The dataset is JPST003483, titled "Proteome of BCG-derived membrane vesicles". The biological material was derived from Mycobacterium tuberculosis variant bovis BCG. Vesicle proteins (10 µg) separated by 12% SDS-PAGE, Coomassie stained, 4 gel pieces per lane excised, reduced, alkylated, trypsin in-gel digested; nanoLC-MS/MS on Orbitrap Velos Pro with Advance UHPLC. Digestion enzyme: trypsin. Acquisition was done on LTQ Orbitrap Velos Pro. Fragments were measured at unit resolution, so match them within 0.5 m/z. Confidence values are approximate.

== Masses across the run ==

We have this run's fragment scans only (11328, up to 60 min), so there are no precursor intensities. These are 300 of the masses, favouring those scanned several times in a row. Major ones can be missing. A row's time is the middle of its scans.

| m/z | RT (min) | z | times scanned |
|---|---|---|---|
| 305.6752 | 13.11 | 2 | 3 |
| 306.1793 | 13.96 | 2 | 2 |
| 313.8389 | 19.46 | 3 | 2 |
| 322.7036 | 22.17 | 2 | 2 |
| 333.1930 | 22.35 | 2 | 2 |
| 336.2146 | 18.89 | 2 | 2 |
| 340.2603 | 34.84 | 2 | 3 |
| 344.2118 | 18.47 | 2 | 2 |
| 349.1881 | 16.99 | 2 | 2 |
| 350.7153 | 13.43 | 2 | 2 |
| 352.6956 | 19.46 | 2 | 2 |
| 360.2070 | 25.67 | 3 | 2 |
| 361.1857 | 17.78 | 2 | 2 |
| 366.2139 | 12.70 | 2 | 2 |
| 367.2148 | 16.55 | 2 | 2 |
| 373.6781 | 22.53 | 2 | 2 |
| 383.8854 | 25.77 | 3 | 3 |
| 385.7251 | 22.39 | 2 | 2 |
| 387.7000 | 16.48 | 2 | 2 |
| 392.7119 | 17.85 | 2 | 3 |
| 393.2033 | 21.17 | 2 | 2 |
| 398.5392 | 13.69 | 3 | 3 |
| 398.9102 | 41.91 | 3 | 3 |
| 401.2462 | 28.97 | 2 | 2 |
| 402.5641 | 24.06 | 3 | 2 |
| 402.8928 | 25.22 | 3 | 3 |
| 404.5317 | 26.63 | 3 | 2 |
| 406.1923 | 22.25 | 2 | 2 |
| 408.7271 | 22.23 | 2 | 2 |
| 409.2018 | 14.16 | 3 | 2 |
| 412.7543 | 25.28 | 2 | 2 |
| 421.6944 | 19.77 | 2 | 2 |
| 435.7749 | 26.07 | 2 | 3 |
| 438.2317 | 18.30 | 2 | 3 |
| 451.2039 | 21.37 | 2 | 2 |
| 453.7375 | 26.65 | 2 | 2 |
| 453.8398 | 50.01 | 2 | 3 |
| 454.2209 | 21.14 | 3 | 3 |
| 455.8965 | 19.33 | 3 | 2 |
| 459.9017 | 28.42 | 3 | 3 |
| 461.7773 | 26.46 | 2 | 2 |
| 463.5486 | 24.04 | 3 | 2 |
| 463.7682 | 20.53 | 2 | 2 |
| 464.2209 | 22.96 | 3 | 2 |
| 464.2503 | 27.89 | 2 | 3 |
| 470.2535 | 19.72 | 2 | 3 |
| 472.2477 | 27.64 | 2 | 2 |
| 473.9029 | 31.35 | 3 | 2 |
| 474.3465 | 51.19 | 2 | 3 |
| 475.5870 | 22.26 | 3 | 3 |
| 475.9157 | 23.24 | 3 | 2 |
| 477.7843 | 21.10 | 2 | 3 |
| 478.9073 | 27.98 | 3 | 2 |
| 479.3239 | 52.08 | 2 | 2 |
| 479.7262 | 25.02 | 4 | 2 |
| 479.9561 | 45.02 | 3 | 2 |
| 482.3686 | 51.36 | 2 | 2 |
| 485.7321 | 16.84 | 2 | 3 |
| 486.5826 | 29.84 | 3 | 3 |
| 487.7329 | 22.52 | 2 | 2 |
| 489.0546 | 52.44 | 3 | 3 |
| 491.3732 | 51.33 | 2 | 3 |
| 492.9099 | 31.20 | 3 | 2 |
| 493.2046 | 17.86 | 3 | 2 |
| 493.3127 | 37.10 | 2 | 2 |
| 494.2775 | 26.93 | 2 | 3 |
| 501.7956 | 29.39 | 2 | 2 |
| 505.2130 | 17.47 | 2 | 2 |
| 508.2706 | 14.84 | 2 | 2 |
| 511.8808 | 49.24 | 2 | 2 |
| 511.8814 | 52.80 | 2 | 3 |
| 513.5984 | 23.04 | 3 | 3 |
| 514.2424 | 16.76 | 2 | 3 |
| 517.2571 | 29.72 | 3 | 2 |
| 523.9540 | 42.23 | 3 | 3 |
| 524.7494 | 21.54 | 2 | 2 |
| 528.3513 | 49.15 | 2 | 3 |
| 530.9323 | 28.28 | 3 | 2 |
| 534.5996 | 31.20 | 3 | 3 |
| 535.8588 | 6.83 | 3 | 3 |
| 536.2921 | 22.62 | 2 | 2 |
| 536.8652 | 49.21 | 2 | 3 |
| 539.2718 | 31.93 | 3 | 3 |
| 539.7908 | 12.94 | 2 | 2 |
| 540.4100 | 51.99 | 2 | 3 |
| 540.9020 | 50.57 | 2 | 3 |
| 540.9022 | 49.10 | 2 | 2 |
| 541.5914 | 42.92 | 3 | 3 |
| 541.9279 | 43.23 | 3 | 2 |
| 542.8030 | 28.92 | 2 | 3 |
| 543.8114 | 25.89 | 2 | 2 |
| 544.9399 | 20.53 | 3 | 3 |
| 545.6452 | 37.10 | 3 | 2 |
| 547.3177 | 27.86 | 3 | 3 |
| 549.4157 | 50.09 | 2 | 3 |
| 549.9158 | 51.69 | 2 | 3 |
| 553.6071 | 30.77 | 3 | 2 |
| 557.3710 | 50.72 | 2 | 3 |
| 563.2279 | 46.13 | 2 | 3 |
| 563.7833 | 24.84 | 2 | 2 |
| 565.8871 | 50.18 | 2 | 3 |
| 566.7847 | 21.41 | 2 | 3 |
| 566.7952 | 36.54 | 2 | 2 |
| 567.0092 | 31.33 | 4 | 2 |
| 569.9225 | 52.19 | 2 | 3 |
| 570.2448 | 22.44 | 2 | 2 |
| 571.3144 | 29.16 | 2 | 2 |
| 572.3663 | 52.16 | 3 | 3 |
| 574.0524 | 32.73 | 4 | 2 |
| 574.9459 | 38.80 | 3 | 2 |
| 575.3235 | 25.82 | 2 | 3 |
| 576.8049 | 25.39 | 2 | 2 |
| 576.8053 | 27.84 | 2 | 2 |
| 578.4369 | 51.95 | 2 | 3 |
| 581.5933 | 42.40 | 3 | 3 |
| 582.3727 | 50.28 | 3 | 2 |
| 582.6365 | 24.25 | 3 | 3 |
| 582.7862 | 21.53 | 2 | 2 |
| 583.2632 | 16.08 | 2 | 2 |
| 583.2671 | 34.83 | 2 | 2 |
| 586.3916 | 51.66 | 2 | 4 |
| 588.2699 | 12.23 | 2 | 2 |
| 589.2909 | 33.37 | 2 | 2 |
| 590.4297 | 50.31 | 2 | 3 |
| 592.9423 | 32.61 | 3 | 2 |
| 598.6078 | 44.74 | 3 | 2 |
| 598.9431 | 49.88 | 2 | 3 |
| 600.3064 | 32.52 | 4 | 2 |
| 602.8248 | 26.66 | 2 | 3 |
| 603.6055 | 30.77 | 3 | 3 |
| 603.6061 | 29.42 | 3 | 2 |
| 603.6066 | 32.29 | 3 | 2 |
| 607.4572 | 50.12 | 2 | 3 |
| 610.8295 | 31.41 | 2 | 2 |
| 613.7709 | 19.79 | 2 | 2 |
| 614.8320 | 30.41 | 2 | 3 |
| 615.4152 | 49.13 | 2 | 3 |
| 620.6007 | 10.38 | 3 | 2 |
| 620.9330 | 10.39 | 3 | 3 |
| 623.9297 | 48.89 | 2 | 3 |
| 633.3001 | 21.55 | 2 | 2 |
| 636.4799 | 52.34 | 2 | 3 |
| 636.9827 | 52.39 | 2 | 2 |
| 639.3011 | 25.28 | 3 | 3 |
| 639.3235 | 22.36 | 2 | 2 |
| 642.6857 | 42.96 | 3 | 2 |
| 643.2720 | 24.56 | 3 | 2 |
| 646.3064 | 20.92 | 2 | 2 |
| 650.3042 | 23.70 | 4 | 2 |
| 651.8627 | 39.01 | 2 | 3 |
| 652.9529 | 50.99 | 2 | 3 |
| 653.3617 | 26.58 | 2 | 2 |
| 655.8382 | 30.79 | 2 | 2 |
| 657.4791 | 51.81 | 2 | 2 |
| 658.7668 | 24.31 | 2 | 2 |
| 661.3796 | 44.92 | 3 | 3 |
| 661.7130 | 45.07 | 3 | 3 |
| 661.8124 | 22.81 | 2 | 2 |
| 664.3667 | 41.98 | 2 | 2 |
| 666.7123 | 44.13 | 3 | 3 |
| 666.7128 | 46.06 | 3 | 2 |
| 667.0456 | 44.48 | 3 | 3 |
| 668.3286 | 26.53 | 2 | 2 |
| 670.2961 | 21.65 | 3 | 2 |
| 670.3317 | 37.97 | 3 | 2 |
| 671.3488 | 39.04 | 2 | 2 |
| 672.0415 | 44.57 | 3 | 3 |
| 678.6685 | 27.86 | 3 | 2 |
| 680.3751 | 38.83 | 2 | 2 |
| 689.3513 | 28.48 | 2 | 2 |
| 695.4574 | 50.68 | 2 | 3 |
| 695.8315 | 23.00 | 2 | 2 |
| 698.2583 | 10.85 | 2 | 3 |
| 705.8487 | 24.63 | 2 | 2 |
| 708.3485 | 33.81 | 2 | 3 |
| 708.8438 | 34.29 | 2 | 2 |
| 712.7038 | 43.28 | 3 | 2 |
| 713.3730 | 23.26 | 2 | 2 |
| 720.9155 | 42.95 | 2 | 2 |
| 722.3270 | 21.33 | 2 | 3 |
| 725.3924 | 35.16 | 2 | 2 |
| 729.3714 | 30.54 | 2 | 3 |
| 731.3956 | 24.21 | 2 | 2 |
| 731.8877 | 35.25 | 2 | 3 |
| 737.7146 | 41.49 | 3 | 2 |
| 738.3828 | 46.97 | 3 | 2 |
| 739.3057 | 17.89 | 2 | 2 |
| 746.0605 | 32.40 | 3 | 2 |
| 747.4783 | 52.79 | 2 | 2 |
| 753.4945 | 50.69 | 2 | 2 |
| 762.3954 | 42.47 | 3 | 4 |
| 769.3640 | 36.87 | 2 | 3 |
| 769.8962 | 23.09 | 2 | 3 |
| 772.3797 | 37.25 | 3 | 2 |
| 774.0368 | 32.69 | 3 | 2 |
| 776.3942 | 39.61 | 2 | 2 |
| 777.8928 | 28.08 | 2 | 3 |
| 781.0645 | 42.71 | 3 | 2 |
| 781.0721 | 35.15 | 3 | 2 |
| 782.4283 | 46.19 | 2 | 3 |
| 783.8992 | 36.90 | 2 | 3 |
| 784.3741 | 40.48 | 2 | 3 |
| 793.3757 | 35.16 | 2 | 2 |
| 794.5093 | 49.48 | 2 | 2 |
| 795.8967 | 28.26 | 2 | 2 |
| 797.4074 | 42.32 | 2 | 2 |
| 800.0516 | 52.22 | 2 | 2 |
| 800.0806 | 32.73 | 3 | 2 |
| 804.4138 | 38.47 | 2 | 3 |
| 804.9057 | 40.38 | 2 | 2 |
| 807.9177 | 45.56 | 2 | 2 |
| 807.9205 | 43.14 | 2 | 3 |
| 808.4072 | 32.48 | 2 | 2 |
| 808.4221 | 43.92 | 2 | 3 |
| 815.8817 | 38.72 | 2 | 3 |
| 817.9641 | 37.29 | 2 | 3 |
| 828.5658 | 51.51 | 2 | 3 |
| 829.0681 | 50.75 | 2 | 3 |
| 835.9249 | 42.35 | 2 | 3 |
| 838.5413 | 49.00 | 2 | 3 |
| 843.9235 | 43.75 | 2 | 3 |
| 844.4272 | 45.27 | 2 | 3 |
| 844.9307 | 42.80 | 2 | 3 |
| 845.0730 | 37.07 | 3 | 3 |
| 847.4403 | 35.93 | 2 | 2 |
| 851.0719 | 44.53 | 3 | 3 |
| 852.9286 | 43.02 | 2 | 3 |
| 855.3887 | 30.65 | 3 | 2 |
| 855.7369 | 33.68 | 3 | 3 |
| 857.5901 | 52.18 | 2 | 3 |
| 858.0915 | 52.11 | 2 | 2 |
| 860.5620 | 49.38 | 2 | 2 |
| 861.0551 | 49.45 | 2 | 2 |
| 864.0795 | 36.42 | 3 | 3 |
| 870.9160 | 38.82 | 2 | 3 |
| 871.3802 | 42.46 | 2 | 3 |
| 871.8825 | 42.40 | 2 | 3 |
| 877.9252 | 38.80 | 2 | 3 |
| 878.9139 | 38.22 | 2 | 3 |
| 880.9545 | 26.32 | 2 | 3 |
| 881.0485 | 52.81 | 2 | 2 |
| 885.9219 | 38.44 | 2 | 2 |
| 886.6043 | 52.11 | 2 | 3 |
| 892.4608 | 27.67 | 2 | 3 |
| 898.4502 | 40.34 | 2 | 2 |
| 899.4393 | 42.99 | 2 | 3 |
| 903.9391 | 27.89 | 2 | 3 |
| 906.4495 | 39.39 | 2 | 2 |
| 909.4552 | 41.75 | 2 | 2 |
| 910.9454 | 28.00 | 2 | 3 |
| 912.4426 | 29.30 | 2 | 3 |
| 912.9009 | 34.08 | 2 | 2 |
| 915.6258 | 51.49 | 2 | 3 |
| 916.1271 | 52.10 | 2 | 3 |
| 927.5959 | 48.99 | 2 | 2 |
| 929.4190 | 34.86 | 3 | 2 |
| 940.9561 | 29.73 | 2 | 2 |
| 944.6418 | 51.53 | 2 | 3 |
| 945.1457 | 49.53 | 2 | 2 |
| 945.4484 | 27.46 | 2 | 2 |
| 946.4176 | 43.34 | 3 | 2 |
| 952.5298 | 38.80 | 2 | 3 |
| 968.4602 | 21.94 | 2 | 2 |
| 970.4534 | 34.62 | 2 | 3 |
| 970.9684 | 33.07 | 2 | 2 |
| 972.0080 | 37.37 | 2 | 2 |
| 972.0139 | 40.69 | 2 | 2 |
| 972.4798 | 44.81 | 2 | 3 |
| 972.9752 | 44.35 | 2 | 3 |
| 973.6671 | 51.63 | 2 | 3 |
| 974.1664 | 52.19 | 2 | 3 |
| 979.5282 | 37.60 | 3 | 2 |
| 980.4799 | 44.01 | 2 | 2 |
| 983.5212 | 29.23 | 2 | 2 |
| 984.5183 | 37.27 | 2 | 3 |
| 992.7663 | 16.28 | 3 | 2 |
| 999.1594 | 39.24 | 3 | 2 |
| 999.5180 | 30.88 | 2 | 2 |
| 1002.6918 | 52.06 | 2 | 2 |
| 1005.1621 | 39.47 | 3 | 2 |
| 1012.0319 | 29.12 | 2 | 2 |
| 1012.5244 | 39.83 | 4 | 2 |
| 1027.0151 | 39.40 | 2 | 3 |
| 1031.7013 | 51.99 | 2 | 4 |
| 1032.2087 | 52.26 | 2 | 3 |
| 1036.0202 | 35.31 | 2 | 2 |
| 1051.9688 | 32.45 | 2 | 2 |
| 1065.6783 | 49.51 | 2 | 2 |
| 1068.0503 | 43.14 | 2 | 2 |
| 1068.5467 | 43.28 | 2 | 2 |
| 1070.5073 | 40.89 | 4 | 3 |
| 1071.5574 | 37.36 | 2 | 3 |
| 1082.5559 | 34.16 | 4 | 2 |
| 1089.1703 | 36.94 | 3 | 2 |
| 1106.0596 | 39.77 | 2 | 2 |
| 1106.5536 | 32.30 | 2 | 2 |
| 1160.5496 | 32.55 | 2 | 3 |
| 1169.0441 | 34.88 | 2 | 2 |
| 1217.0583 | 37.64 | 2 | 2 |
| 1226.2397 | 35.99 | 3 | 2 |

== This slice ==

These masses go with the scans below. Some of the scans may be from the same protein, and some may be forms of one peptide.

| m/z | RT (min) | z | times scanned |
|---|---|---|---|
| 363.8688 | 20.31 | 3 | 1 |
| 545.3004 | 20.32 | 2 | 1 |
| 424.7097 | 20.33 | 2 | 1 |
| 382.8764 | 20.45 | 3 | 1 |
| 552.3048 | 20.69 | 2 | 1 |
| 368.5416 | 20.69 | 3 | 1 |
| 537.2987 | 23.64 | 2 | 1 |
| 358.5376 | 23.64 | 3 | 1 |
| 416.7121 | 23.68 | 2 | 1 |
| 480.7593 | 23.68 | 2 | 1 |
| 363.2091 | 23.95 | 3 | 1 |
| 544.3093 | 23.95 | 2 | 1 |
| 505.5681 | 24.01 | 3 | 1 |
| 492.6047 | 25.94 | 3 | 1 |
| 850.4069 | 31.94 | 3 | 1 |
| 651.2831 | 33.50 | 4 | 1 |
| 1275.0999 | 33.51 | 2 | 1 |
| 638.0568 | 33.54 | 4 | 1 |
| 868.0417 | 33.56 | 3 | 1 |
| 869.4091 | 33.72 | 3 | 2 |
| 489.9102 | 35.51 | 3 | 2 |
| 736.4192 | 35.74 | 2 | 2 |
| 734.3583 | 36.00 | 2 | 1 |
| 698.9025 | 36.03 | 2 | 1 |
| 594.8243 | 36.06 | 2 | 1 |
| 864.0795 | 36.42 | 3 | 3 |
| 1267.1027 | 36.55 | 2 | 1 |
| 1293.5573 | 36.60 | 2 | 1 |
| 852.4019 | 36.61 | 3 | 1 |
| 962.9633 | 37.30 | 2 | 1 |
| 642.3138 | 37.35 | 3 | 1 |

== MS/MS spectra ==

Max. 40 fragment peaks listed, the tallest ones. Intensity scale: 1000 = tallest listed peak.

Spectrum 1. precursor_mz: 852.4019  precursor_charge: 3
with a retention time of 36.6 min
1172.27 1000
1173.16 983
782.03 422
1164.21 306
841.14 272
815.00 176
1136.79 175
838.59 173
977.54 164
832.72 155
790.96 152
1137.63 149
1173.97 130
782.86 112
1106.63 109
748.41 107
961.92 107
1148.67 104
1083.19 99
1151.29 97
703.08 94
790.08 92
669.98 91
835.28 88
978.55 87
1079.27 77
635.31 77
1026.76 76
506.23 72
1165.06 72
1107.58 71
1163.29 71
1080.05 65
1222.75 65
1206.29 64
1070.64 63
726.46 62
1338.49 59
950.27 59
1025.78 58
Assignment: IVADEEEHIDYLETQLELMDK plus a sodium ion in place of a proton (+21.982 Da), site not determined
ID confidence: fairly confident, 90%
Assigned peaks: 506.23 is y4; 635.31 is y5; 748.41 is y6; 977.54 is y8; 1106.63 is y9; 950.27 is y15++; 1079.27 is y17++; 1136.79 is y18++; 1172.27 is y19++; 782.03 is y19+++; 815.00 is y20+++; 790.08 is b13++; 1025.78 is b17++; 1163.29 is y19-H2O++; 978.55 is y8 isotope; 1107.58 is y9 isotope

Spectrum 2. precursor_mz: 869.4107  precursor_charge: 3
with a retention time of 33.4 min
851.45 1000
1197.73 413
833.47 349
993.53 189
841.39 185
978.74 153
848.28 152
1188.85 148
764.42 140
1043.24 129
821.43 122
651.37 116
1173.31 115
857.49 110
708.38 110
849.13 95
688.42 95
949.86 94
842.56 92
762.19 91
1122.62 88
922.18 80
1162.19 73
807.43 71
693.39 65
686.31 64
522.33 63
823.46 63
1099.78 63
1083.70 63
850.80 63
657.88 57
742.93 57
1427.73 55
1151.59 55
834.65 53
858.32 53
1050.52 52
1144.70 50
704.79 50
Assignment: unassigned

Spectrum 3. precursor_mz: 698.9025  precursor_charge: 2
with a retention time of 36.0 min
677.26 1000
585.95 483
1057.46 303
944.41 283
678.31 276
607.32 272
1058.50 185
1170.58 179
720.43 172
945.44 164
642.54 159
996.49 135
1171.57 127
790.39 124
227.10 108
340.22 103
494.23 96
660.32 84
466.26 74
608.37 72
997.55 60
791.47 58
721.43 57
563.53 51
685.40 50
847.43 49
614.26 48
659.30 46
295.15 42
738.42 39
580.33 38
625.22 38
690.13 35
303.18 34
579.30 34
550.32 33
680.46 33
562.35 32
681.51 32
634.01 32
Assignment: ILLLD(-h2o)GLPNYQR
ID confidence: fairly confident, 90%
Assigned peaks: 303.18 is y2; 466.26 is y3; 580.33 is y4; 677.26 is y5; 790.39 is y6; 847.43 is y7; 944.41 is y8; 1057.46 is y9; 1170.58 is y10; 585.95 is y10++; 642.54 is y11++; 227.10 is b2; 340.22 is b3; 550.32 is b5; 607.32 is b6; 720.43 is b7; 562.35 is y4-H2O; 659.30 is y5-H2O; 660.32 is y5-NH3; 579.30 is a6; 608.37 is b6 isotope; 678.31 is y5 isotope; 721.43 is b7 isotope; 791.47 is y6 isotope; 945.44 is y8 isotope; 1058.50 is y9 isotope; 1171.57 is y10 isotope

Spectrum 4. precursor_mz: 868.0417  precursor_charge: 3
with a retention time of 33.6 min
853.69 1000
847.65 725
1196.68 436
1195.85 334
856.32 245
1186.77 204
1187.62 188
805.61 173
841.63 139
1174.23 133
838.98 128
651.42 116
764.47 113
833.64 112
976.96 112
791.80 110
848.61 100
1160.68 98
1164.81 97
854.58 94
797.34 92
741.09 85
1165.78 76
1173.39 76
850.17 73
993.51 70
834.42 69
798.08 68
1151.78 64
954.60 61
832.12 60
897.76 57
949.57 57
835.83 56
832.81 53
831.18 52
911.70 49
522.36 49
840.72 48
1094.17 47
Assignment: IVADEEEHIDYLETQLELM(ox)DK and an iron(III) ion in place of three protons (+52.911 Da), position not fixed by the fragments
ID confidence: tentative, 40%
Lower-ranked matches: anything else - tentative, 60%
Assigned peaks: 522.36 is y4; 651.42 is y5; 764.47 is y6; 993.51 is y8; 1195.85 is y19++; 741.09 is b12++; 805.61 is b13++; 856.32 is b14++; 1186.77 is y19-H2O++

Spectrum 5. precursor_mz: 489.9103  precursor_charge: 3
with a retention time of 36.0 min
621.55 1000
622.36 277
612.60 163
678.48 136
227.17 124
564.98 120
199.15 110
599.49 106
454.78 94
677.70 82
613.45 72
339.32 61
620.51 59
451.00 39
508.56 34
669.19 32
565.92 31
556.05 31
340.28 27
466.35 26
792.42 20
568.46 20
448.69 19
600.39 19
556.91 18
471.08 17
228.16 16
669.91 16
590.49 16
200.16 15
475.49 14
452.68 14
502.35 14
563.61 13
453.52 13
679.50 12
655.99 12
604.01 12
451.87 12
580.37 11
Assignment: none found

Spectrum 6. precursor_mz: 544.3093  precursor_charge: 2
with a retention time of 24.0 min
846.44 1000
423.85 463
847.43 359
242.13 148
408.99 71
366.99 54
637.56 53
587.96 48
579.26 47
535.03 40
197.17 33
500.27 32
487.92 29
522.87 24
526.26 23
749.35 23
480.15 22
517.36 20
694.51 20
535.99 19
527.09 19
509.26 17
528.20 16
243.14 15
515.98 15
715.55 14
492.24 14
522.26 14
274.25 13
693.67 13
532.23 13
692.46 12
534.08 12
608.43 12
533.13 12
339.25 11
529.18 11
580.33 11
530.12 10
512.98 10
Assignment: LKPGIVMC(pam)R
ID confidence: leaning, 70%
Lower-ranked matches: anything else - doubtful, 30%
Assigned peaks: 480.15 is y3; 579.26 is y4; 749.35 is y6; 846.44 is y7; 423.85 is y7++; 487.92 is y8++; 242.13 is b2; 580.33 is y4 isotope; 847.43 is y7 isotope

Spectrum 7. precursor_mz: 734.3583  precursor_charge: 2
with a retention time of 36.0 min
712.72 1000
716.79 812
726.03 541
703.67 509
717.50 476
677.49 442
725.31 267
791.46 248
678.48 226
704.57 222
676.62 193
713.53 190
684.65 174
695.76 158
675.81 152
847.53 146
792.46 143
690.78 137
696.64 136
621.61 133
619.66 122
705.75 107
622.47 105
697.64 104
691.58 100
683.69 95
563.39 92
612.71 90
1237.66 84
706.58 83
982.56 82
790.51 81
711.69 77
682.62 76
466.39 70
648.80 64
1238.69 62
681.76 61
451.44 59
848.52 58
Assignment: ILLLDGLPNYQR plus an iron(III) ion in place of three protons (+52.911 Da), site not determined
ID confidence: doubtful, 35%
Lower-ranked matches: anything else - leaning, 65%
Assigned peaks: 466.39 is y3; 677.49 is y5; 790.51 is y6; 847.53 is y7; 791.46 is b7; 563.39 is y4-NH3; 621.61 is y10++ or b5; 725.31 is prec-H2O++; 792.46 is b7 isotope; 848.52 is y7 isotope

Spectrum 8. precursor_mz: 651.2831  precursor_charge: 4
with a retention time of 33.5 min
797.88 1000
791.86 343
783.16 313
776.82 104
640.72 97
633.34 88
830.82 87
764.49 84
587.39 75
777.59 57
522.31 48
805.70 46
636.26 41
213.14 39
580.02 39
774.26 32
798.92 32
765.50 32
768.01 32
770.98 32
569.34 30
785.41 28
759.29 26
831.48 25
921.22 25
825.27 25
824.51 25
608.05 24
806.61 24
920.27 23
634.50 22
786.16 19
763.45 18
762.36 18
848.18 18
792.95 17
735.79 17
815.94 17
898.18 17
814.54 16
Assignment: IVADEEEHIDYLETQLELM(ox)DK plus an iron(III) ion in place of three protons (+52.911 Da), site not determined
ID confidence: tentative, 40%
Lower-ranked matches: anything else - tentative, 60%
Assigned peaks: 522.31 is y4; 764.49 is y6; 830.82 is y20+++; 213.14 is b2; 633.34 is y5-H2O; 634.50 is y5-H2O isotope; 765.50 is y6 isotope

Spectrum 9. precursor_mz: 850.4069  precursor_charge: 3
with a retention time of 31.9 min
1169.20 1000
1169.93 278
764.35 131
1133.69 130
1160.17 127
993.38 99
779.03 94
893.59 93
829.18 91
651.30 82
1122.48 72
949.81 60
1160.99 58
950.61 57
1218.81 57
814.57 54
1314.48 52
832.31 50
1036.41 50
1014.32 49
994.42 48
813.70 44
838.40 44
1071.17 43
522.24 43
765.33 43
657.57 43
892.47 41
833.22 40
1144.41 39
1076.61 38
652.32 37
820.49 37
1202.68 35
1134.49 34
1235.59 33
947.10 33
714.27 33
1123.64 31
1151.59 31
Compared with scan 1, this peptide measures about 5.99 Da lighter. Moved by the same mass, divided by the ion's charge: scan 1's y15++ to 947.10, y18++ to 1133.69, y19++ to 1169.20.
Assignment: IVADEEEHIDYLETQLELM(ox)DK
ID confidence: confident, 99%
Assigned peaks: 522.24 is y4; 651.30 is y5; 764.35 is y6; 892.47 is y7; 993.38 is y8; 1122.48 is y9; 1235.59 is y10; 947.10 is y15++; 1133.69 is y18++; 1169.20 is y19++; 1036.41 is b9; 1151.59 is b10; 1314.48 is b11; 714.27 is b12++; 779.03 is b13++; 829.18 is b14++; 893.59 is b15++; 949.81 is b16++; 1071.17 is b18++; 1144.41 is b19++; 1160.17 is y19-H2O++; 652.32 is y5 isotope; 765.33 is y6 isotope; 994.42 is y8 isotope; 1123.64 is y9 isotope

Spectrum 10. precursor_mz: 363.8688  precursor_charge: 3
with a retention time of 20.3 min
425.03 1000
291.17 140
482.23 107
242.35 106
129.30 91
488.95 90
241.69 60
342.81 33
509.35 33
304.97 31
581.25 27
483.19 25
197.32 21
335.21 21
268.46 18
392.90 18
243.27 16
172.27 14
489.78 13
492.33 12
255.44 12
Assignment: LKPGIVM(ox)C(cam)R
ID confidence: confident, 99%
Assigned peaks: 335.21 is y2; 482.23 is y3; 241.69 is y3++; 581.25 is y4; 291.17 is y4++; 425.03 is y7++; 488.95 is y8++; 242.35 is b2; 509.35 is b5; 304.97 is b6++; 483.19 is y3 isotope

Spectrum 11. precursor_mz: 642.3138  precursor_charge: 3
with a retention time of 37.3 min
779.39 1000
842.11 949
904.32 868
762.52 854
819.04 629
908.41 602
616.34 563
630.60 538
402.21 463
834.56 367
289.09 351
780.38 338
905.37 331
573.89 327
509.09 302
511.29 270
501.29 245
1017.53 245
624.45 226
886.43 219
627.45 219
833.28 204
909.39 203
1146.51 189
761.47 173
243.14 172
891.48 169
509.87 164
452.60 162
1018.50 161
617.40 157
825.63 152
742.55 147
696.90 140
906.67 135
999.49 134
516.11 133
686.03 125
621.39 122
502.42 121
Assignment: EQFEADLAIEYDVLNR
ID confidence: confident, 99%
Assigned peaks: 289.09 is y2; 402.21 is y3; 501.29 is y4; 616.34 is y5; 779.39 is y6; 908.41 is y7; 511.29 is y8++; 834.56 is y14++; 833.28 is b7; 904.32 is b8; 452.60 is b8++; 1017.53 is b9; 509.09 is b9++; 1146.51 is b10; 573.89 is b10++; 762.52 is b13++; 819.04 is b14++; 891.48 is y7-NH3; 825.63 is y14-H2O++; 516.11 is b4-H2O; 999.49 is b9-H2O; 617.40 is y5 isotope; 780.38 is y6 isotope; 905.37 is b8 isotope; 909.39 is y7 isotope; 1018.50 is b9 isotope

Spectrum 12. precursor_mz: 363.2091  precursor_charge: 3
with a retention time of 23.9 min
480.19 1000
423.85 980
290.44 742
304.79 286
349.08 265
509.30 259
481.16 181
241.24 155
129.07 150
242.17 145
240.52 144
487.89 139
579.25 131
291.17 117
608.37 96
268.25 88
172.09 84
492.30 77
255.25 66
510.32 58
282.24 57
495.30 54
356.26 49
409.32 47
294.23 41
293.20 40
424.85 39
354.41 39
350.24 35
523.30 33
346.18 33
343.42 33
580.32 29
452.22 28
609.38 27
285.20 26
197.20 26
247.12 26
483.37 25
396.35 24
Assignment: LKPGIVMC(pam)R
ID confidence: leaning, 75%
Lower-ranked matches: anything else - doubtful, 25%
Assigned peaks: 349.08 is y2; 480.19 is y3; 240.52 is y3++; 579.25 is y4; 290.44 is y4++; 423.85 is y7++; 487.89 is y8++; 396.35 is b4; 509.30 is b5; 255.25 is b5++; 608.37 is b6; 304.79 is b6++; 492.30 is b5-NH3; 350.24 is y2 isotope; 481.16 is y3 isotope; 510.32 is b5 isotope; 580.32 is y4 isotope; 609.38 is b6 isotope

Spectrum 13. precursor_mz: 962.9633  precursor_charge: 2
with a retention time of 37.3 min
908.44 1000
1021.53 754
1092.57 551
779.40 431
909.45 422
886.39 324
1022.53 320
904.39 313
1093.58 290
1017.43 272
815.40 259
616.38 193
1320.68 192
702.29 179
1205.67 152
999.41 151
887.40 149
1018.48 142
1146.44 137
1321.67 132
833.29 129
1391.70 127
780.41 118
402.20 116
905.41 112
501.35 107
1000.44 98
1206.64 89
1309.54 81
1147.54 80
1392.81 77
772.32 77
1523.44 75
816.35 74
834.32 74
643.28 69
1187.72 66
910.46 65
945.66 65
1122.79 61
The same neutral mass as scan 11, in a different charge state and at about the same time. The peaks in common include scan 11's b8, b9, b10, y3, y4, y5, y6 and y7.
Assignment: EQFEADLAIEYDVLNR
ID confidence: confident, 99%
Assigned peaks: 402.20 is y3; 501.35 is y4; 616.38 is y5; 779.40 is y6; 908.44 is y7; 1021.53 is y8; 1092.57 is y9; 1205.67 is y10; 1320.68 is y11; 1391.70 is y12; 833.29 is b7; 904.39 is b8; 1017.43 is b9; 1146.44 is b10; 1309.54 is b11; 1187.72 is y10-H2O; 702.29 is b6-H2O; 815.40 is b7-H2O; 886.39 is b8-H2O; 999.41 is b9-H2O; 780.41 is y6 isotope; 905.41 is b8 isotope; 909.45 is y7 isotope; 1018.48 is b9 isotope; 1022.53 is y8 isotope; 1093.58 is y9 isotope; 1147.54 is b10 isotope; 1206.64 is y10 isotope; 1321.67 is y11 isotope; 1392.81 is y12 isotope

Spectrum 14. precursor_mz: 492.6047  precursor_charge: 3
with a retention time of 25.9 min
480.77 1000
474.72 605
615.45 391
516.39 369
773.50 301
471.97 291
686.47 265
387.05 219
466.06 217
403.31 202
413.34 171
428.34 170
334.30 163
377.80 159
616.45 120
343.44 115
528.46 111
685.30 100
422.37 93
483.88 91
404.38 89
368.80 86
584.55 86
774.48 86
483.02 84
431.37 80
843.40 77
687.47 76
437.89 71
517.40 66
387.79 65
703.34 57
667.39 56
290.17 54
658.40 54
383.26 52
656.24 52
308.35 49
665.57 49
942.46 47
Assignment: EKQDTTSAVLLE(me)K
ID confidence: fairly confident, 85%
Lower-ranked matches: anything else - doubtful, 15%
Assigned peaks: 290.17 is y2; 403.31 is y3; 516.39 is y4; 615.45 is y5; 308.35 is y5++; 686.47 is y6; 773.50 is y7; 437.89 is y8++; 703.34 is b6; 431.37 is b8++; 480.77 is b9++; 843.40 is b8-H2O; 422.37 is b8-H2O++; 942.46 is b9-H2O; 471.97 is b9-H2O++; 528.46 is b10-H2O++; 517.40 is y4 isotope; 616.45 is y5 isotope; 687.47 is y6 isotope; 774.48 is y7 isotope

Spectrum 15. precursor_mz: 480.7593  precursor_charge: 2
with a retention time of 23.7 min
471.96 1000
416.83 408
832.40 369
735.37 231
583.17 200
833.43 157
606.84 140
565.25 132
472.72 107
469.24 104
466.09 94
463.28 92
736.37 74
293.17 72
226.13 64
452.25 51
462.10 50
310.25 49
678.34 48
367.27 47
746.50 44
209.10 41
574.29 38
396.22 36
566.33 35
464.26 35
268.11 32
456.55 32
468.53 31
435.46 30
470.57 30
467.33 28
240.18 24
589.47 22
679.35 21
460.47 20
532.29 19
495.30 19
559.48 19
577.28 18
Assignment: KPGIVMC(cam)R
ID confidence: confident, 99%
Assigned peaks: 466.09 is y3; 565.25 is y4; 678.34 is y5; 735.37 is y6; 832.40 is y7; 416.83 is y7++; 226.13 is b2; 396.22 is b4; 495.30 is b5; 209.10 is b2-NH3; 471.96 is prec-H2O++; 566.33 is y4 isotope; 679.35 is y5 isotope; 736.37 is y6 isotope; 833.43 is y7 isotope

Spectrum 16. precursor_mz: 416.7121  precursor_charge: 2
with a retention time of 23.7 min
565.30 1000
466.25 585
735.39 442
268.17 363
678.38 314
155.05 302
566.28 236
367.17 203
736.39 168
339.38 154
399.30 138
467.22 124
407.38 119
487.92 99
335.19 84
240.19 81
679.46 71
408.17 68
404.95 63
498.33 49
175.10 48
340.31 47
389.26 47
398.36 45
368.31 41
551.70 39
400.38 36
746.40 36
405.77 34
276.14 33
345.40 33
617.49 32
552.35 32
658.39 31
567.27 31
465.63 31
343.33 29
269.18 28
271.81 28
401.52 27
Against scan 15, this peptide measures about 128.09 Da lighter. The peaks in common include that scan's y3, y4, y5 and y6. Shifted by that mass: that scan's b4 to 268.17 (b3 here), b5 to 367.17 (b4 here).
Assignment: PGIVMC(cam)R
ID confidence: confident, 99%
Assigned peaks: 175.10 is y1; 335.19 is y2; 466.25 is y3; 565.30 is y4; 678.38 is y5; 735.39 is y6; 155.05 is b2; 268.17 is b3; 367.17 is b4; 498.33 is b5; 658.39 is b6; 240.19 is a3; 467.22 is y3 isotope; 566.28 is y4 isotope; 679.46 is y5 isotope; 736.39 is y6 isotope

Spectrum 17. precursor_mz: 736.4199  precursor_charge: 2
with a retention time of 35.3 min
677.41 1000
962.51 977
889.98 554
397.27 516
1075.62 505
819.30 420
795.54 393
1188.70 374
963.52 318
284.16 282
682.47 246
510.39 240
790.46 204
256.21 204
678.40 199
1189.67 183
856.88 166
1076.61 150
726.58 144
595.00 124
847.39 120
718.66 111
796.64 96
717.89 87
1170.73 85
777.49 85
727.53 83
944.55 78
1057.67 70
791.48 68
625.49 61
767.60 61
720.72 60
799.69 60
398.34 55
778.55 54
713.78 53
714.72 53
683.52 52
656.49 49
Against scan 3, the neutral mass is about 75.03 Da heavier. Shared peaks include that scan's y5, y6 and y7. Shifted by that mass: that scan's b5 to 625.49, b6 to 682.47, b7 to 795.54.
Assignment: (cam)-ILLLDGLPNYQR
ID confidence: leaning, 65%
Lower-ranked matches: anything else - doubtful, 35%
Assigned peaks: 677.41 is y5; 790.46 is y6; 847.39 is y7; 962.51 is y8; 1075.62 is y9; 1188.70 is y10; 595.00 is y10++; 284.16 is b2; 397.27 is b3; 510.39 is b4; 625.49 is b5; 682.47 is b6; 795.54 is b7; 944.55 is y8-H2O; 1057.67 is y9-H2O; 1170.73 is y10-H2O; 777.49 is b7-H2O; 256.21 is a2; 767.60 is a7; 398.34 is b3 isotope; 678.40 is y5 isotope; 683.52 is b6 isotope; 791.48 is y6 isotope; 796.64 is b7 isotope; 963.52 is y8 isotope; 1076.61 is y9 isotope; 1189.67 is y10 isotope

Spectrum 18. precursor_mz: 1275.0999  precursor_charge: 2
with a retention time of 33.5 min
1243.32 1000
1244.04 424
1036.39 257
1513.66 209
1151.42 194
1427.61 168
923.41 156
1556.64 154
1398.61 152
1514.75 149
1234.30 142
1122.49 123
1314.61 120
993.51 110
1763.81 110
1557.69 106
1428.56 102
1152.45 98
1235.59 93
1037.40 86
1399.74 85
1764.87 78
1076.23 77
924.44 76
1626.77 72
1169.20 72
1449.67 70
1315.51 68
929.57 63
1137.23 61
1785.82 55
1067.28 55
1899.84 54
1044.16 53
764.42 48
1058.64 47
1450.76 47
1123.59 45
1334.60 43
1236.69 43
The same neutral mass as scan 9, at another charge, but 2 min later. Shared peaks include that scan's b9, b10, b11, y6, y8, y9, y10 and y19++.
Assignment: IVADEEEHIDYLETQLELM(ox)DK
ID confidence: confident, 99%
Assigned peaks: 764.42 is y6; 993.51 is y8; 1122.49 is y9; 1235.59 is y10; 1398.61 is y11; 1513.66 is y12; 1626.77 is y13; 1763.81 is y14; 1076.23 is y17++; 1169.20 is y19++; 923.41 is b8; 1036.39 is b9; 1151.42 is b10; 1314.61 is b11; 1427.61 is b12; 1556.64 is b13; 1785.82 is b15; 924.44 is b8 isotope; 1037.40 is b9 isotope; 1123.59 is y9 isotope; 1152.45 is b10 isotope; 1236.69 is y10 isotope; 1315.51 is b11 isotope; 1399.74 is y11 isotope; 1428.56 is b12 isotope; 1514.75 is y12 isotope; 1557.69 is b13 isotope; 1764.87 is y14 isotope

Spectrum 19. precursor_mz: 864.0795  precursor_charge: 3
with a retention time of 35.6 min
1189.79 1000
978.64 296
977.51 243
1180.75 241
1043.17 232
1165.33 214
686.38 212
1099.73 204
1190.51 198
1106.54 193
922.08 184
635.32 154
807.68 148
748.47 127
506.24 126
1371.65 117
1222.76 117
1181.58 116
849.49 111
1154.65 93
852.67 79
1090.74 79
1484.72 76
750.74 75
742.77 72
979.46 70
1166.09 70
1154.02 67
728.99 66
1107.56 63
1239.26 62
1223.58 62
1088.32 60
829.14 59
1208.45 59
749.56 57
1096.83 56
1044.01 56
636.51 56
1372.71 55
Assignment: IVADEEEH(cam)IDYLETQLELMDK
ID confidence: tentative, 40%
Lower-ranked matches: IVADEE(cam)EHIDYLETQLELMDK - doubtful, 10%; IVADE(cam)EEHIDYLETQLELMDK - doubtful, 10%; IVADEEE(cam)HIDYLETQLELMDK - doubtful, 10%; anything else - doubtful, 30%
Assigned peaks (top candidate): 506.24 is y4; 635.32 is y5; 748.47 is y6; 977.51 is y8; 1106.54 is y9; 1096.83 is y17++; 1154.02 is y18++; 1189.79 is y19++; 1239.26 is y20++; 1208.45 is b10; 1371.65 is b11; 686.38 is b11++; 1484.72 is b12; 742.77 is b12++; 807.68 is b13++; 922.08 is b15++; 978.64 is b16++; 1043.17 is b17++; 1099.73 is b18++; 1165.33 is b19++; 1222.76 is b20++; 1180.75 is y19-H2O++; 1190.51 is b10-H2O; 1090.74 is b18-H2O++; 636.51 is y5 isotope; 1107.56 is y9 isotope; 1372.71 is b11 isotope

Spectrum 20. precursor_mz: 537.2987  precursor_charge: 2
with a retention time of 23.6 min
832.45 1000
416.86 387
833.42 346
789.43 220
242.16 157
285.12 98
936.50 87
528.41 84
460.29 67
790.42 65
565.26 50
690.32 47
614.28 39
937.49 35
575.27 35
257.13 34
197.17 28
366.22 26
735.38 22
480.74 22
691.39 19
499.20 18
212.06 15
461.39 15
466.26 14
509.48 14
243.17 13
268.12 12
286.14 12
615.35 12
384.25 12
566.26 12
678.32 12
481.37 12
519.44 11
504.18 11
Relative to scan 10, this peptide measures about 16.00 Da lighter. The peaks in common include scan 10's b2. Moved by the same mass, divided by the ion's charge: scan 10's y4 to 565.26, y7++ to 416.86, y8++ to 480.74.
Assignment: LKPGIVMC(cam)R
ID confidence: confident, 99%
Assigned peaks: 565.26 is y4; 735.38 is y6; 832.45 is y7; 416.86 is y7++; 480.74 is y8++; 242.16 is b2; 528.41 is prec-H2O++; 566.26 is y4 isotope; 833.42 is y7 isotope

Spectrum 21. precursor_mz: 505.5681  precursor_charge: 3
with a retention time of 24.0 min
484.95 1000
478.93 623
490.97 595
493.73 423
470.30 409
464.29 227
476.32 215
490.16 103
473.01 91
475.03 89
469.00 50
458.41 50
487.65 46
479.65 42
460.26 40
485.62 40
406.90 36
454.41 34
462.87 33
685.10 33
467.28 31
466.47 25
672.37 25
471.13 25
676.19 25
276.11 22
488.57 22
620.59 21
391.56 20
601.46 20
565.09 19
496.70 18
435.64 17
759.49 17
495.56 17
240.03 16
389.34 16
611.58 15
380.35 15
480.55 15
Assignment: EKQDTTSAVLLEK plus an iron(III) ion in place of three protons (+52.911 Da), site not determined
ID confidence: tentative, 40%
Lower-ranked matches: anything else - tentative, 60%
Assigned peaks: 276.11 is y2; 601.46 is y5; 672.37 is y6; 759.49 is y7

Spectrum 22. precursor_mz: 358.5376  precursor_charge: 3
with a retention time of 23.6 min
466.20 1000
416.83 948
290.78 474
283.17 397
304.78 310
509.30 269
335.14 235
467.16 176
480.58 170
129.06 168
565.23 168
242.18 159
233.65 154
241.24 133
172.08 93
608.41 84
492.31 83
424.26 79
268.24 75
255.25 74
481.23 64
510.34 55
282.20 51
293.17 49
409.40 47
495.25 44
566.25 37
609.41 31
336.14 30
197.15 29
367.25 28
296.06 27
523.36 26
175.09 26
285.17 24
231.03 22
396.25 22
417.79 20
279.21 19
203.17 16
Same neutral mass as scan 20, at another charge and at about the same time. The peaks in common include scan 20's b2, y4, y7++ and y8++.
Assignment: LKPGIVMC(cam)R
ID confidence: confident, 99%
Assigned peaks: 175.09 is y1; 335.14 is y2; 466.20 is y3; 233.65 is y3++; 565.23 is y4; 283.17 is y4++; 416.83 is y7++; 480.58 is y8++; 242.18 is b2; 396.25 is b4; 509.30 is b5; 255.25 is b5++; 608.41 is b6; 304.78 is b6++; 492.31 is b5-NH3; 467.16 is y3 isotope; 510.34 is b5 isotope; 566.25 is y4 isotope; 609.41 is b6 isotope

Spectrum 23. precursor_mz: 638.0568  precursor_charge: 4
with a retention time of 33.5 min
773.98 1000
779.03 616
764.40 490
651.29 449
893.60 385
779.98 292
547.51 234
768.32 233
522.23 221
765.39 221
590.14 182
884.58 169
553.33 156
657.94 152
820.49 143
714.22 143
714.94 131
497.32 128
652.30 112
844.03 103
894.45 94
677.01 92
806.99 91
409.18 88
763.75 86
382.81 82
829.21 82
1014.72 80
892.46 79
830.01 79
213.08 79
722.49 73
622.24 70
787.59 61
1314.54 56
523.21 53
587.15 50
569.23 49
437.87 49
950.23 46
Same neutral mass as scan 9, at another charge, but 2 min later. Shared peaks include scan 9's b13++, b14++, b15++, b16++, y4, y5, y6 and y7.
Assignment: IVADEEEHIDYLETQLELM(ox)DK
ID confidence: fairly confident, 90%
Assigned peaks: 409.18 is y3; 522.23 is y4; 651.29 is y5; 764.40 is y6; 382.81 is y6++; 892.46 is y7; 497.32 is y8++; 213.08 is b2; 1314.54 is b11; 657.94 is b11++; 714.22 is b12++; 779.03 is b13++; 829.21 is b14++; 893.60 is b15++; 950.23 is b16++; 1014.72 is b17++; 773.98 is y19-H2O+++; 768.32 is b7-H2O; 820.49 is b14-H2O++; 884.58 is b15-H2O++; 523.21 is y4 isotope; 652.30 is y5 isotope; 765.39 is y6 isotope

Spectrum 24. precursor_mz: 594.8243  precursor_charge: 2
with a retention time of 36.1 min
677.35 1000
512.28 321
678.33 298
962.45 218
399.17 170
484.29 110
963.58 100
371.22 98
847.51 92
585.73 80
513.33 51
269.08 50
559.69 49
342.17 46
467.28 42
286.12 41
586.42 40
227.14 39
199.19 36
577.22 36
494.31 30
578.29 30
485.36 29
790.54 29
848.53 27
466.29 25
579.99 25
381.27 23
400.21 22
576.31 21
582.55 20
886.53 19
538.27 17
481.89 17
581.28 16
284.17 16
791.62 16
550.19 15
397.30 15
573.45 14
Relative to scan 3, the neutral mass is about 208.16 Da lighter. The peaks in common include that scan's b2, y3, y5, y6 and y7. Moved by the same mass: that scan's b5 to 342.17 (b3 here), b6 to 399.17 (b4 here), b7 to 512.28 (b5 here), y10 to 962.45 (y8 here).
Assignment: LLDGLPNYQR
ID confidence: confident, 99%
Assigned peaks: 466.29 is y3; 677.35 is y5; 790.54 is y6; 847.51 is y7; 962.45 is y8; 227.14 is b2; 342.17 is b3; 399.17 is b4; 512.28 is b5; 886.53 is b8; 286.12 is y2-NH3; 381.27 is b4-H2O; 494.31 is b5-H2O; 199.19 is a2; 371.22 is a4; 484.29 is a5; 585.73 is prec-H2O++; 400.21 is b4 isotope; 513.33 is b5 isotope; 678.33 is y5 isotope; 791.62 is y6 isotope; 848.53 is y7 isotope; 963.58 is y8 isotope

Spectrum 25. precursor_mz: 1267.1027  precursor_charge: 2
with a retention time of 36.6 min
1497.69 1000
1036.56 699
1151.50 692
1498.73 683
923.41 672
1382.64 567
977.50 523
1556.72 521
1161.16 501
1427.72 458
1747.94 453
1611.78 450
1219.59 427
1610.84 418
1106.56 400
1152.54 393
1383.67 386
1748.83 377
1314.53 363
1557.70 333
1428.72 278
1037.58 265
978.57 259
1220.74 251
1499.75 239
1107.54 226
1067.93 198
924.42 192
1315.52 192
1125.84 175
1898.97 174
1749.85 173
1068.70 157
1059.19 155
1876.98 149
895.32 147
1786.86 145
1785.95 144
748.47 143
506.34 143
Relative to scan 18, this peptide measures about 15.99 Da lighter. Shared peaks include that scan's b8, b9, b10, b11, b12, b13 and b15. Shifted by that mass: scan 18's y6 to 748.47, y8 to 977.50, y9 to 1106.56, y10 to 1219.59, y11 to 1382.64.
Assignment: IVADEEEHIDYLETQLELMDK
ID confidence: confident, 99%
Assigned peaks: 506.34 is y4; 748.47 is y6; 977.50 is y8; 1106.56 is y9; 1219.59 is y10; 1382.64 is y11; 1497.69 is y12; 1610.84 is y13; 1747.94 is y14; 1876.98 is y15; 1067.93 is y17++; 1125.84 is y18++; 1161.16 is y19++; 923.41 is b8; 1036.56 is b9; 1151.50 is b10; 1314.53 is b11; 1427.72 is b12; 1556.72 is b13; 1785.95 is b15; 1898.97 is b16; 1059.19 is y17-H2O++; 895.32 is a8; 924.42 is b8 isotope; 978.57 is y8 isotope; 1037.58 is b9 isotope; 1107.54 is y9 isotope; 1152.54 is b10 isotope; 1220.74 is y10 isotope; 1315.52 is b11 isotope; 1383.67 is y11 isotope; 1428.72 is b12 isotope; 1498.73 is y12 isotope; 1557.70 is b13 isotope; 1611.78 is y13 isotope; 1748.83 is y14 isotope; 1786.86 is b15 isotope

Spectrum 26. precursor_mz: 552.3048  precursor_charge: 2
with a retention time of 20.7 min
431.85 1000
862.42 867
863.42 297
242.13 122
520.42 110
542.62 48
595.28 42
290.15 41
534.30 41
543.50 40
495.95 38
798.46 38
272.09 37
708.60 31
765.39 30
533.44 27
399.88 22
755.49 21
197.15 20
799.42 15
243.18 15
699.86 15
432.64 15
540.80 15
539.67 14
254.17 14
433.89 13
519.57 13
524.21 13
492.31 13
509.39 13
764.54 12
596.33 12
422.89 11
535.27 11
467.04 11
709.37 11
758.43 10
Against scan 10, the neutral mass is about 14.01 Da heavier. Recurring here: that scan's b2 and b5. Moved by the same mass, divided by the ion's charge: that scan's y4 to 595.28, y7++ to 431.85, y8++ to 495.95.
Assignment: LKPGIVM(ox)C(pam)R
ID confidence: leaning, 70%
Lower-ranked matches: anything else - doubtful, 30%
Assigned peaks: 595.28 is y4; 765.39 is y6; 862.42 is y7; 431.85 is y7++; 495.95 is y8++; 242.13 is b2; 509.39 is b5; 755.49 is b7; 596.33 is y4 isotope; 863.42 is y7 isotope

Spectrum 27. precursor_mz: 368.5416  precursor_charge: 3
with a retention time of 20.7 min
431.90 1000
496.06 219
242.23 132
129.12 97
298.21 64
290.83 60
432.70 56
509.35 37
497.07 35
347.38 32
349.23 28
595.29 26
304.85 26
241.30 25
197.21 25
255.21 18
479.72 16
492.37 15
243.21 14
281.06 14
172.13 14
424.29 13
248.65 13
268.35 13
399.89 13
Compared with scan 10, the neutral mass is about 14.02 Da heavier. The peaks in common include that scan's b2, b5 and b6++. Moved by the same mass, divided by the ion's charge: scan 10's y2 to 349.23, y4 to 595.29, y4++ to 298.21, y7++ to 431.90, y8++ to 496.06.
Assignment: LKPGIVM(ox)C(pam)R
ID confidence: leaning, 75%
Lower-ranked matches: anything else - doubtful, 25%
Assigned peaks: 349.23 is y2; 595.29 is y4; 298.21 is y4++; 431.90 is y7++; 496.06 is y8++; 242.23 is b2; 509.35 is b5; 304.85 is b6++

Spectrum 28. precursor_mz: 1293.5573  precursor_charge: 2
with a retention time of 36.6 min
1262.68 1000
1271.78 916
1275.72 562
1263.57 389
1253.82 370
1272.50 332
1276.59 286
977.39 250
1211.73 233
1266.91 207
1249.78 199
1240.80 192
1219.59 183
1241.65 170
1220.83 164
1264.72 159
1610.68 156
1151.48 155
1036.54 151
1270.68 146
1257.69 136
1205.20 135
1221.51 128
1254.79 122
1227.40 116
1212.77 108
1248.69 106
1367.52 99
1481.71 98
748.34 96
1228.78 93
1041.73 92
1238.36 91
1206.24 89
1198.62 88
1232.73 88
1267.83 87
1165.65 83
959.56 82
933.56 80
Assignment: IVADEEEHIDYLETQLELMDK with an iron(III) ion in place of three protons (+52.911 Da) (unlocalised)
ID confidence: tentative, 40%
Lower-ranked matches: anything else - tentative, 60%
Assigned peaks: 748.34 is y6; 977.39 is y8; 1219.59 is y10; 1610.68 is y13; 1367.52 is b11

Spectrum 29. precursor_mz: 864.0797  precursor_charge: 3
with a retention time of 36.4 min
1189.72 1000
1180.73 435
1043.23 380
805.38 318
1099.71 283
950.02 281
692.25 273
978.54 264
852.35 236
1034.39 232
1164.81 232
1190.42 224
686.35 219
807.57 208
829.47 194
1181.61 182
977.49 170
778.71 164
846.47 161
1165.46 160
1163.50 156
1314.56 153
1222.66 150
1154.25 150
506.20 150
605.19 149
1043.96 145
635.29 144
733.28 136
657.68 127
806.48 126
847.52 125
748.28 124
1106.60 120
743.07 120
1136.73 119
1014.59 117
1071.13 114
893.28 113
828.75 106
Assignment: IVADEEEH(cam)IDYLETQLELMDK
ID confidence: doubtful, 25%
Lower-ranked matches: IVADEEEHIDYLETQLELMD(cam)K - doubtful, 10%; IVADEEEHIDYLETQLE(cam)LMDK - doubtful, 10%; anything else - tentative, 55%
Assigned peaks (top candidate): 506.20 is y4; 635.29 is y5; 748.28 is y6; 977.49 is y8; 1106.60 is y9; 692.25 is y11++; 1154.25 is y18++; 1189.72 is y19++; 605.19 is b10++; 686.35 is b11++; 743.07 is b12++; 807.57 is b13++; 978.54 is b16++; 1043.23 is b17++; 1099.71 is b18++; 1165.46 is b19++; 1222.66 is b20++; 1180.73 is y19-H2O++

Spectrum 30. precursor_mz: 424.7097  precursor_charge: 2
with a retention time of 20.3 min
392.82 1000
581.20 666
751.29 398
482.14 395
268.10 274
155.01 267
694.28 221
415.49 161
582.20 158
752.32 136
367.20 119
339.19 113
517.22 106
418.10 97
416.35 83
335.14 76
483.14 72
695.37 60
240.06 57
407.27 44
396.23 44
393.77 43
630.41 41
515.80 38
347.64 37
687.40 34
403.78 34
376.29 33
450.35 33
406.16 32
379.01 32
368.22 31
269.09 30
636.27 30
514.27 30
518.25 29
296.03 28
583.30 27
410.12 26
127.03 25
Against scan 16, the neutral mass is about 16.00 Da heavier. The peaks in common include that scan's b2, b3, b4 and y2. Shifted by that mass: that scan's b5 to 514.27, y3 to 482.14, y4 to 581.20, y5 to 694.28, y6 to 751.29.
Assignment: PGIVM(ox)C(cam)R
ID confidence: confident, 99%
Assigned peaks: 335.14 is y2; 482.14 is y3; 581.20 is y4; 694.28 is y5; 347.64 is y5++; 751.29 is y6; 376.29 is y6++; 155.01 is b2; 268.10 is b3; 367.20 is b4; 514.27 is b5; 127.03 is a2; 240.06 is a3; 339.19 is a4; 415.49 is prec-H2O++; 368.22 is b4 isotope; 483.14 is y3 isotope; 582.20 is y4 isotope; 695.37 is y5 isotope; 752.32 is y6 isotope

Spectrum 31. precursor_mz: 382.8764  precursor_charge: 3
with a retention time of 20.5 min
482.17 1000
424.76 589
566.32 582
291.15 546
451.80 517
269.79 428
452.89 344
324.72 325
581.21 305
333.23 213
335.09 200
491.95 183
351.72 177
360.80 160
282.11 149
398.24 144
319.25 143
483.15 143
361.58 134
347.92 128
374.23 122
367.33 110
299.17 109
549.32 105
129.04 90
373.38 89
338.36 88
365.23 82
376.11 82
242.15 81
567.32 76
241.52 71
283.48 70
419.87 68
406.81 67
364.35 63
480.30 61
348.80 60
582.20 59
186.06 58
Assignment: (cam)-LKPGIVM(ox)C(cam)R
ID confidence: tentative, 45%
Lower-ranked matches: LK(cam)PGIVM(ox)C(cam)R - doubtful, 30%; anything else - doubtful, 25%
Assigned peaks (top candidate): 335.09 is y2; 482.17 is y3; 241.52 is y3++; 581.21 is y4; 291.15 is y4++; 347.92 is y5++; 376.11 is y6++; 424.76 is y7++; 299.17 is b2; 566.32 is b5; 333.23 is b6++; 406.81 is b7++; 282.11 is b2-NH3; 549.32 is b5-NH3; 483.15 is y3 isotope; 567.32 is b5 isotope; 582.20 is y4 isotope

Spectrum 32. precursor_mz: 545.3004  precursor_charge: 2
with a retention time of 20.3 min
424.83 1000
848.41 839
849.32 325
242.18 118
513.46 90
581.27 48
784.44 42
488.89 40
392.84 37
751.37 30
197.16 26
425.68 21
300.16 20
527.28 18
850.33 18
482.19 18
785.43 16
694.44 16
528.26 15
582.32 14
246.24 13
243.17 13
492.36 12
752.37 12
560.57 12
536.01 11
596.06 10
The same neutral mass as scan 10, at another charge and at about the same time. The peaks in common include that scan's b2, y3, y4, y7++ and y8++.
Assignment: LKPGIVM(ox)C(cam)R
ID confidence: confident, 99%
Assigned peaks: 482.19 is y3; 581.27 is y4; 751.37 is y6; 848.41 is y7; 424.83 is y7++; 488.89 is y8++; 242.18 is b2; 582.32 is y4 isotope; 752.37 is y6 isotope; 849.32 is y7 isotope

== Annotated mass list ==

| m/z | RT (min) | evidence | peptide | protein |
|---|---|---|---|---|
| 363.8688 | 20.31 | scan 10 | LKPGIVM(ox)C(cam)R | bfr |
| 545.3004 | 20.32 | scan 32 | LKPGIVM(ox)C(cam)R | bfr |
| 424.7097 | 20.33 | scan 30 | PGIVM(ox)C(cam)R | bfr |
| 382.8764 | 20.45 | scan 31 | (cam)-LKPGIVM(ox)C(cam)R (only a guess) | bfr, if the peptide is right |
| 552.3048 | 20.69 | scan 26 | LKPGIVM(ox)C(pam)R (uncertain) | bfr, if the peptide is right |
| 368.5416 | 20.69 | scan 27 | LKPGIVM(ox)C(pam)R (uncertain) | bfr, if the peptide is right |
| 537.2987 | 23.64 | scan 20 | LKPGIVMC(cam)R | bfr |
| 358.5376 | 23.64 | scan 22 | LKPGIVMC(cam)R | bfr |
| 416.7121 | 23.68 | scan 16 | PGIVMC(cam)R | bfr |
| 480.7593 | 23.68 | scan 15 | KPGIVMC(cam)R | bfr |
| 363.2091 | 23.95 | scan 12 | LKPGIVMC(pam)R (uncertain) | bfr, if the peptide is right |
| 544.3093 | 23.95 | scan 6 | LKPGIVMC(pam)R (uncertain) | bfr, if the peptide is right |
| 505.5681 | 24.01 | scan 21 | EKQDTTSAVLLEK with an iron(III) ion in place of three protons (+52.911 Da) (unlocalised) (only a guess) | bfr, if the peptide is right |
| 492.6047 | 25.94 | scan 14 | EKQDTTSAVLLE(me)K | bfr |
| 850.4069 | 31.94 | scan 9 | IVADEEEHIDYLETQLELM(ox)DK | bfr |
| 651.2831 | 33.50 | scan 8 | IVADEEEHIDYLETQLELM(ox)DK and an iron(III) ion in place of three protons (+52.911 Da), position not fixed by the fragments (only a guess) | bfr, if the peptide is right |
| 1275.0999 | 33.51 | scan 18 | IVADEEEHIDYLETQLELM(ox)DK | bfr |
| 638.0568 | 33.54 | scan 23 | IVADEEEHIDYLETQLELM(ox)DK | bfr |
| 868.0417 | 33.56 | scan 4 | IVADEEEHIDYLETQLELM(ox)DK with an iron(III) ion in place of three protons (+52.911 Da); the site is not settled (only a guess) | bfr, if the peptide is right |
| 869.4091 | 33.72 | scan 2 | unknown | - |
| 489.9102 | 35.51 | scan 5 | unknown | - |
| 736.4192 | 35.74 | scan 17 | (cam)-ILLLDGLPNYQR (uncertain) | bfr, if the peptide is right |
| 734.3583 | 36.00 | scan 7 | ILLLDGLPNYQR with an iron(III) ion in place of three protons (+52.911 Da); the site is not settled (only a guess) | bfr, if the peptide is right |
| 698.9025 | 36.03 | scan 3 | ILLLD(-h2o)GLPNYQR | bfr |
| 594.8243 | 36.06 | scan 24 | LLDGLPNYQR | bfr |
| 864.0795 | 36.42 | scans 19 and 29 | IVADEEEH(cam)IDYLETQLELMDK (only a guess) | bfr, if the peptide is right |
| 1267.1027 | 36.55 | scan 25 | IVADEEEHIDYLETQLELMDK | bfr |
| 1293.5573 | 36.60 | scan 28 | IVADEEEHIDYLETQLELMDK, carrying an iron(III) ion in place of three protons (+52.911 Da) at an undetermined site (only a guess) | bfr, if the peptide is right |
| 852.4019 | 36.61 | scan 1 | IVADEEEHIDYLETQLELMDK with a sodium ion in place of a proton (+21.982 Da); the site is not settled | bfr |
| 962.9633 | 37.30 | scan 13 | EQFEADLAIEYDVLNR | bfr |
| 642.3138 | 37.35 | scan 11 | EQFEADLAIEYDVLNR | bfr |

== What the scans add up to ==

- Scans 1, 3, 9, 10, 11, 13, 14, 15, 16, 18, 20, 22, 23, 24, 25, 30 and 32: 8 peptides of Bacterioferritin BfrA (bfr, P9WPQ9). These scans cover residues 62-73 and 85-143 of its 159 residues. Scans 4, 6, 7, 8, 12, 17, 19, 21, 26, 27, 28, 29 and 31 may belong here too.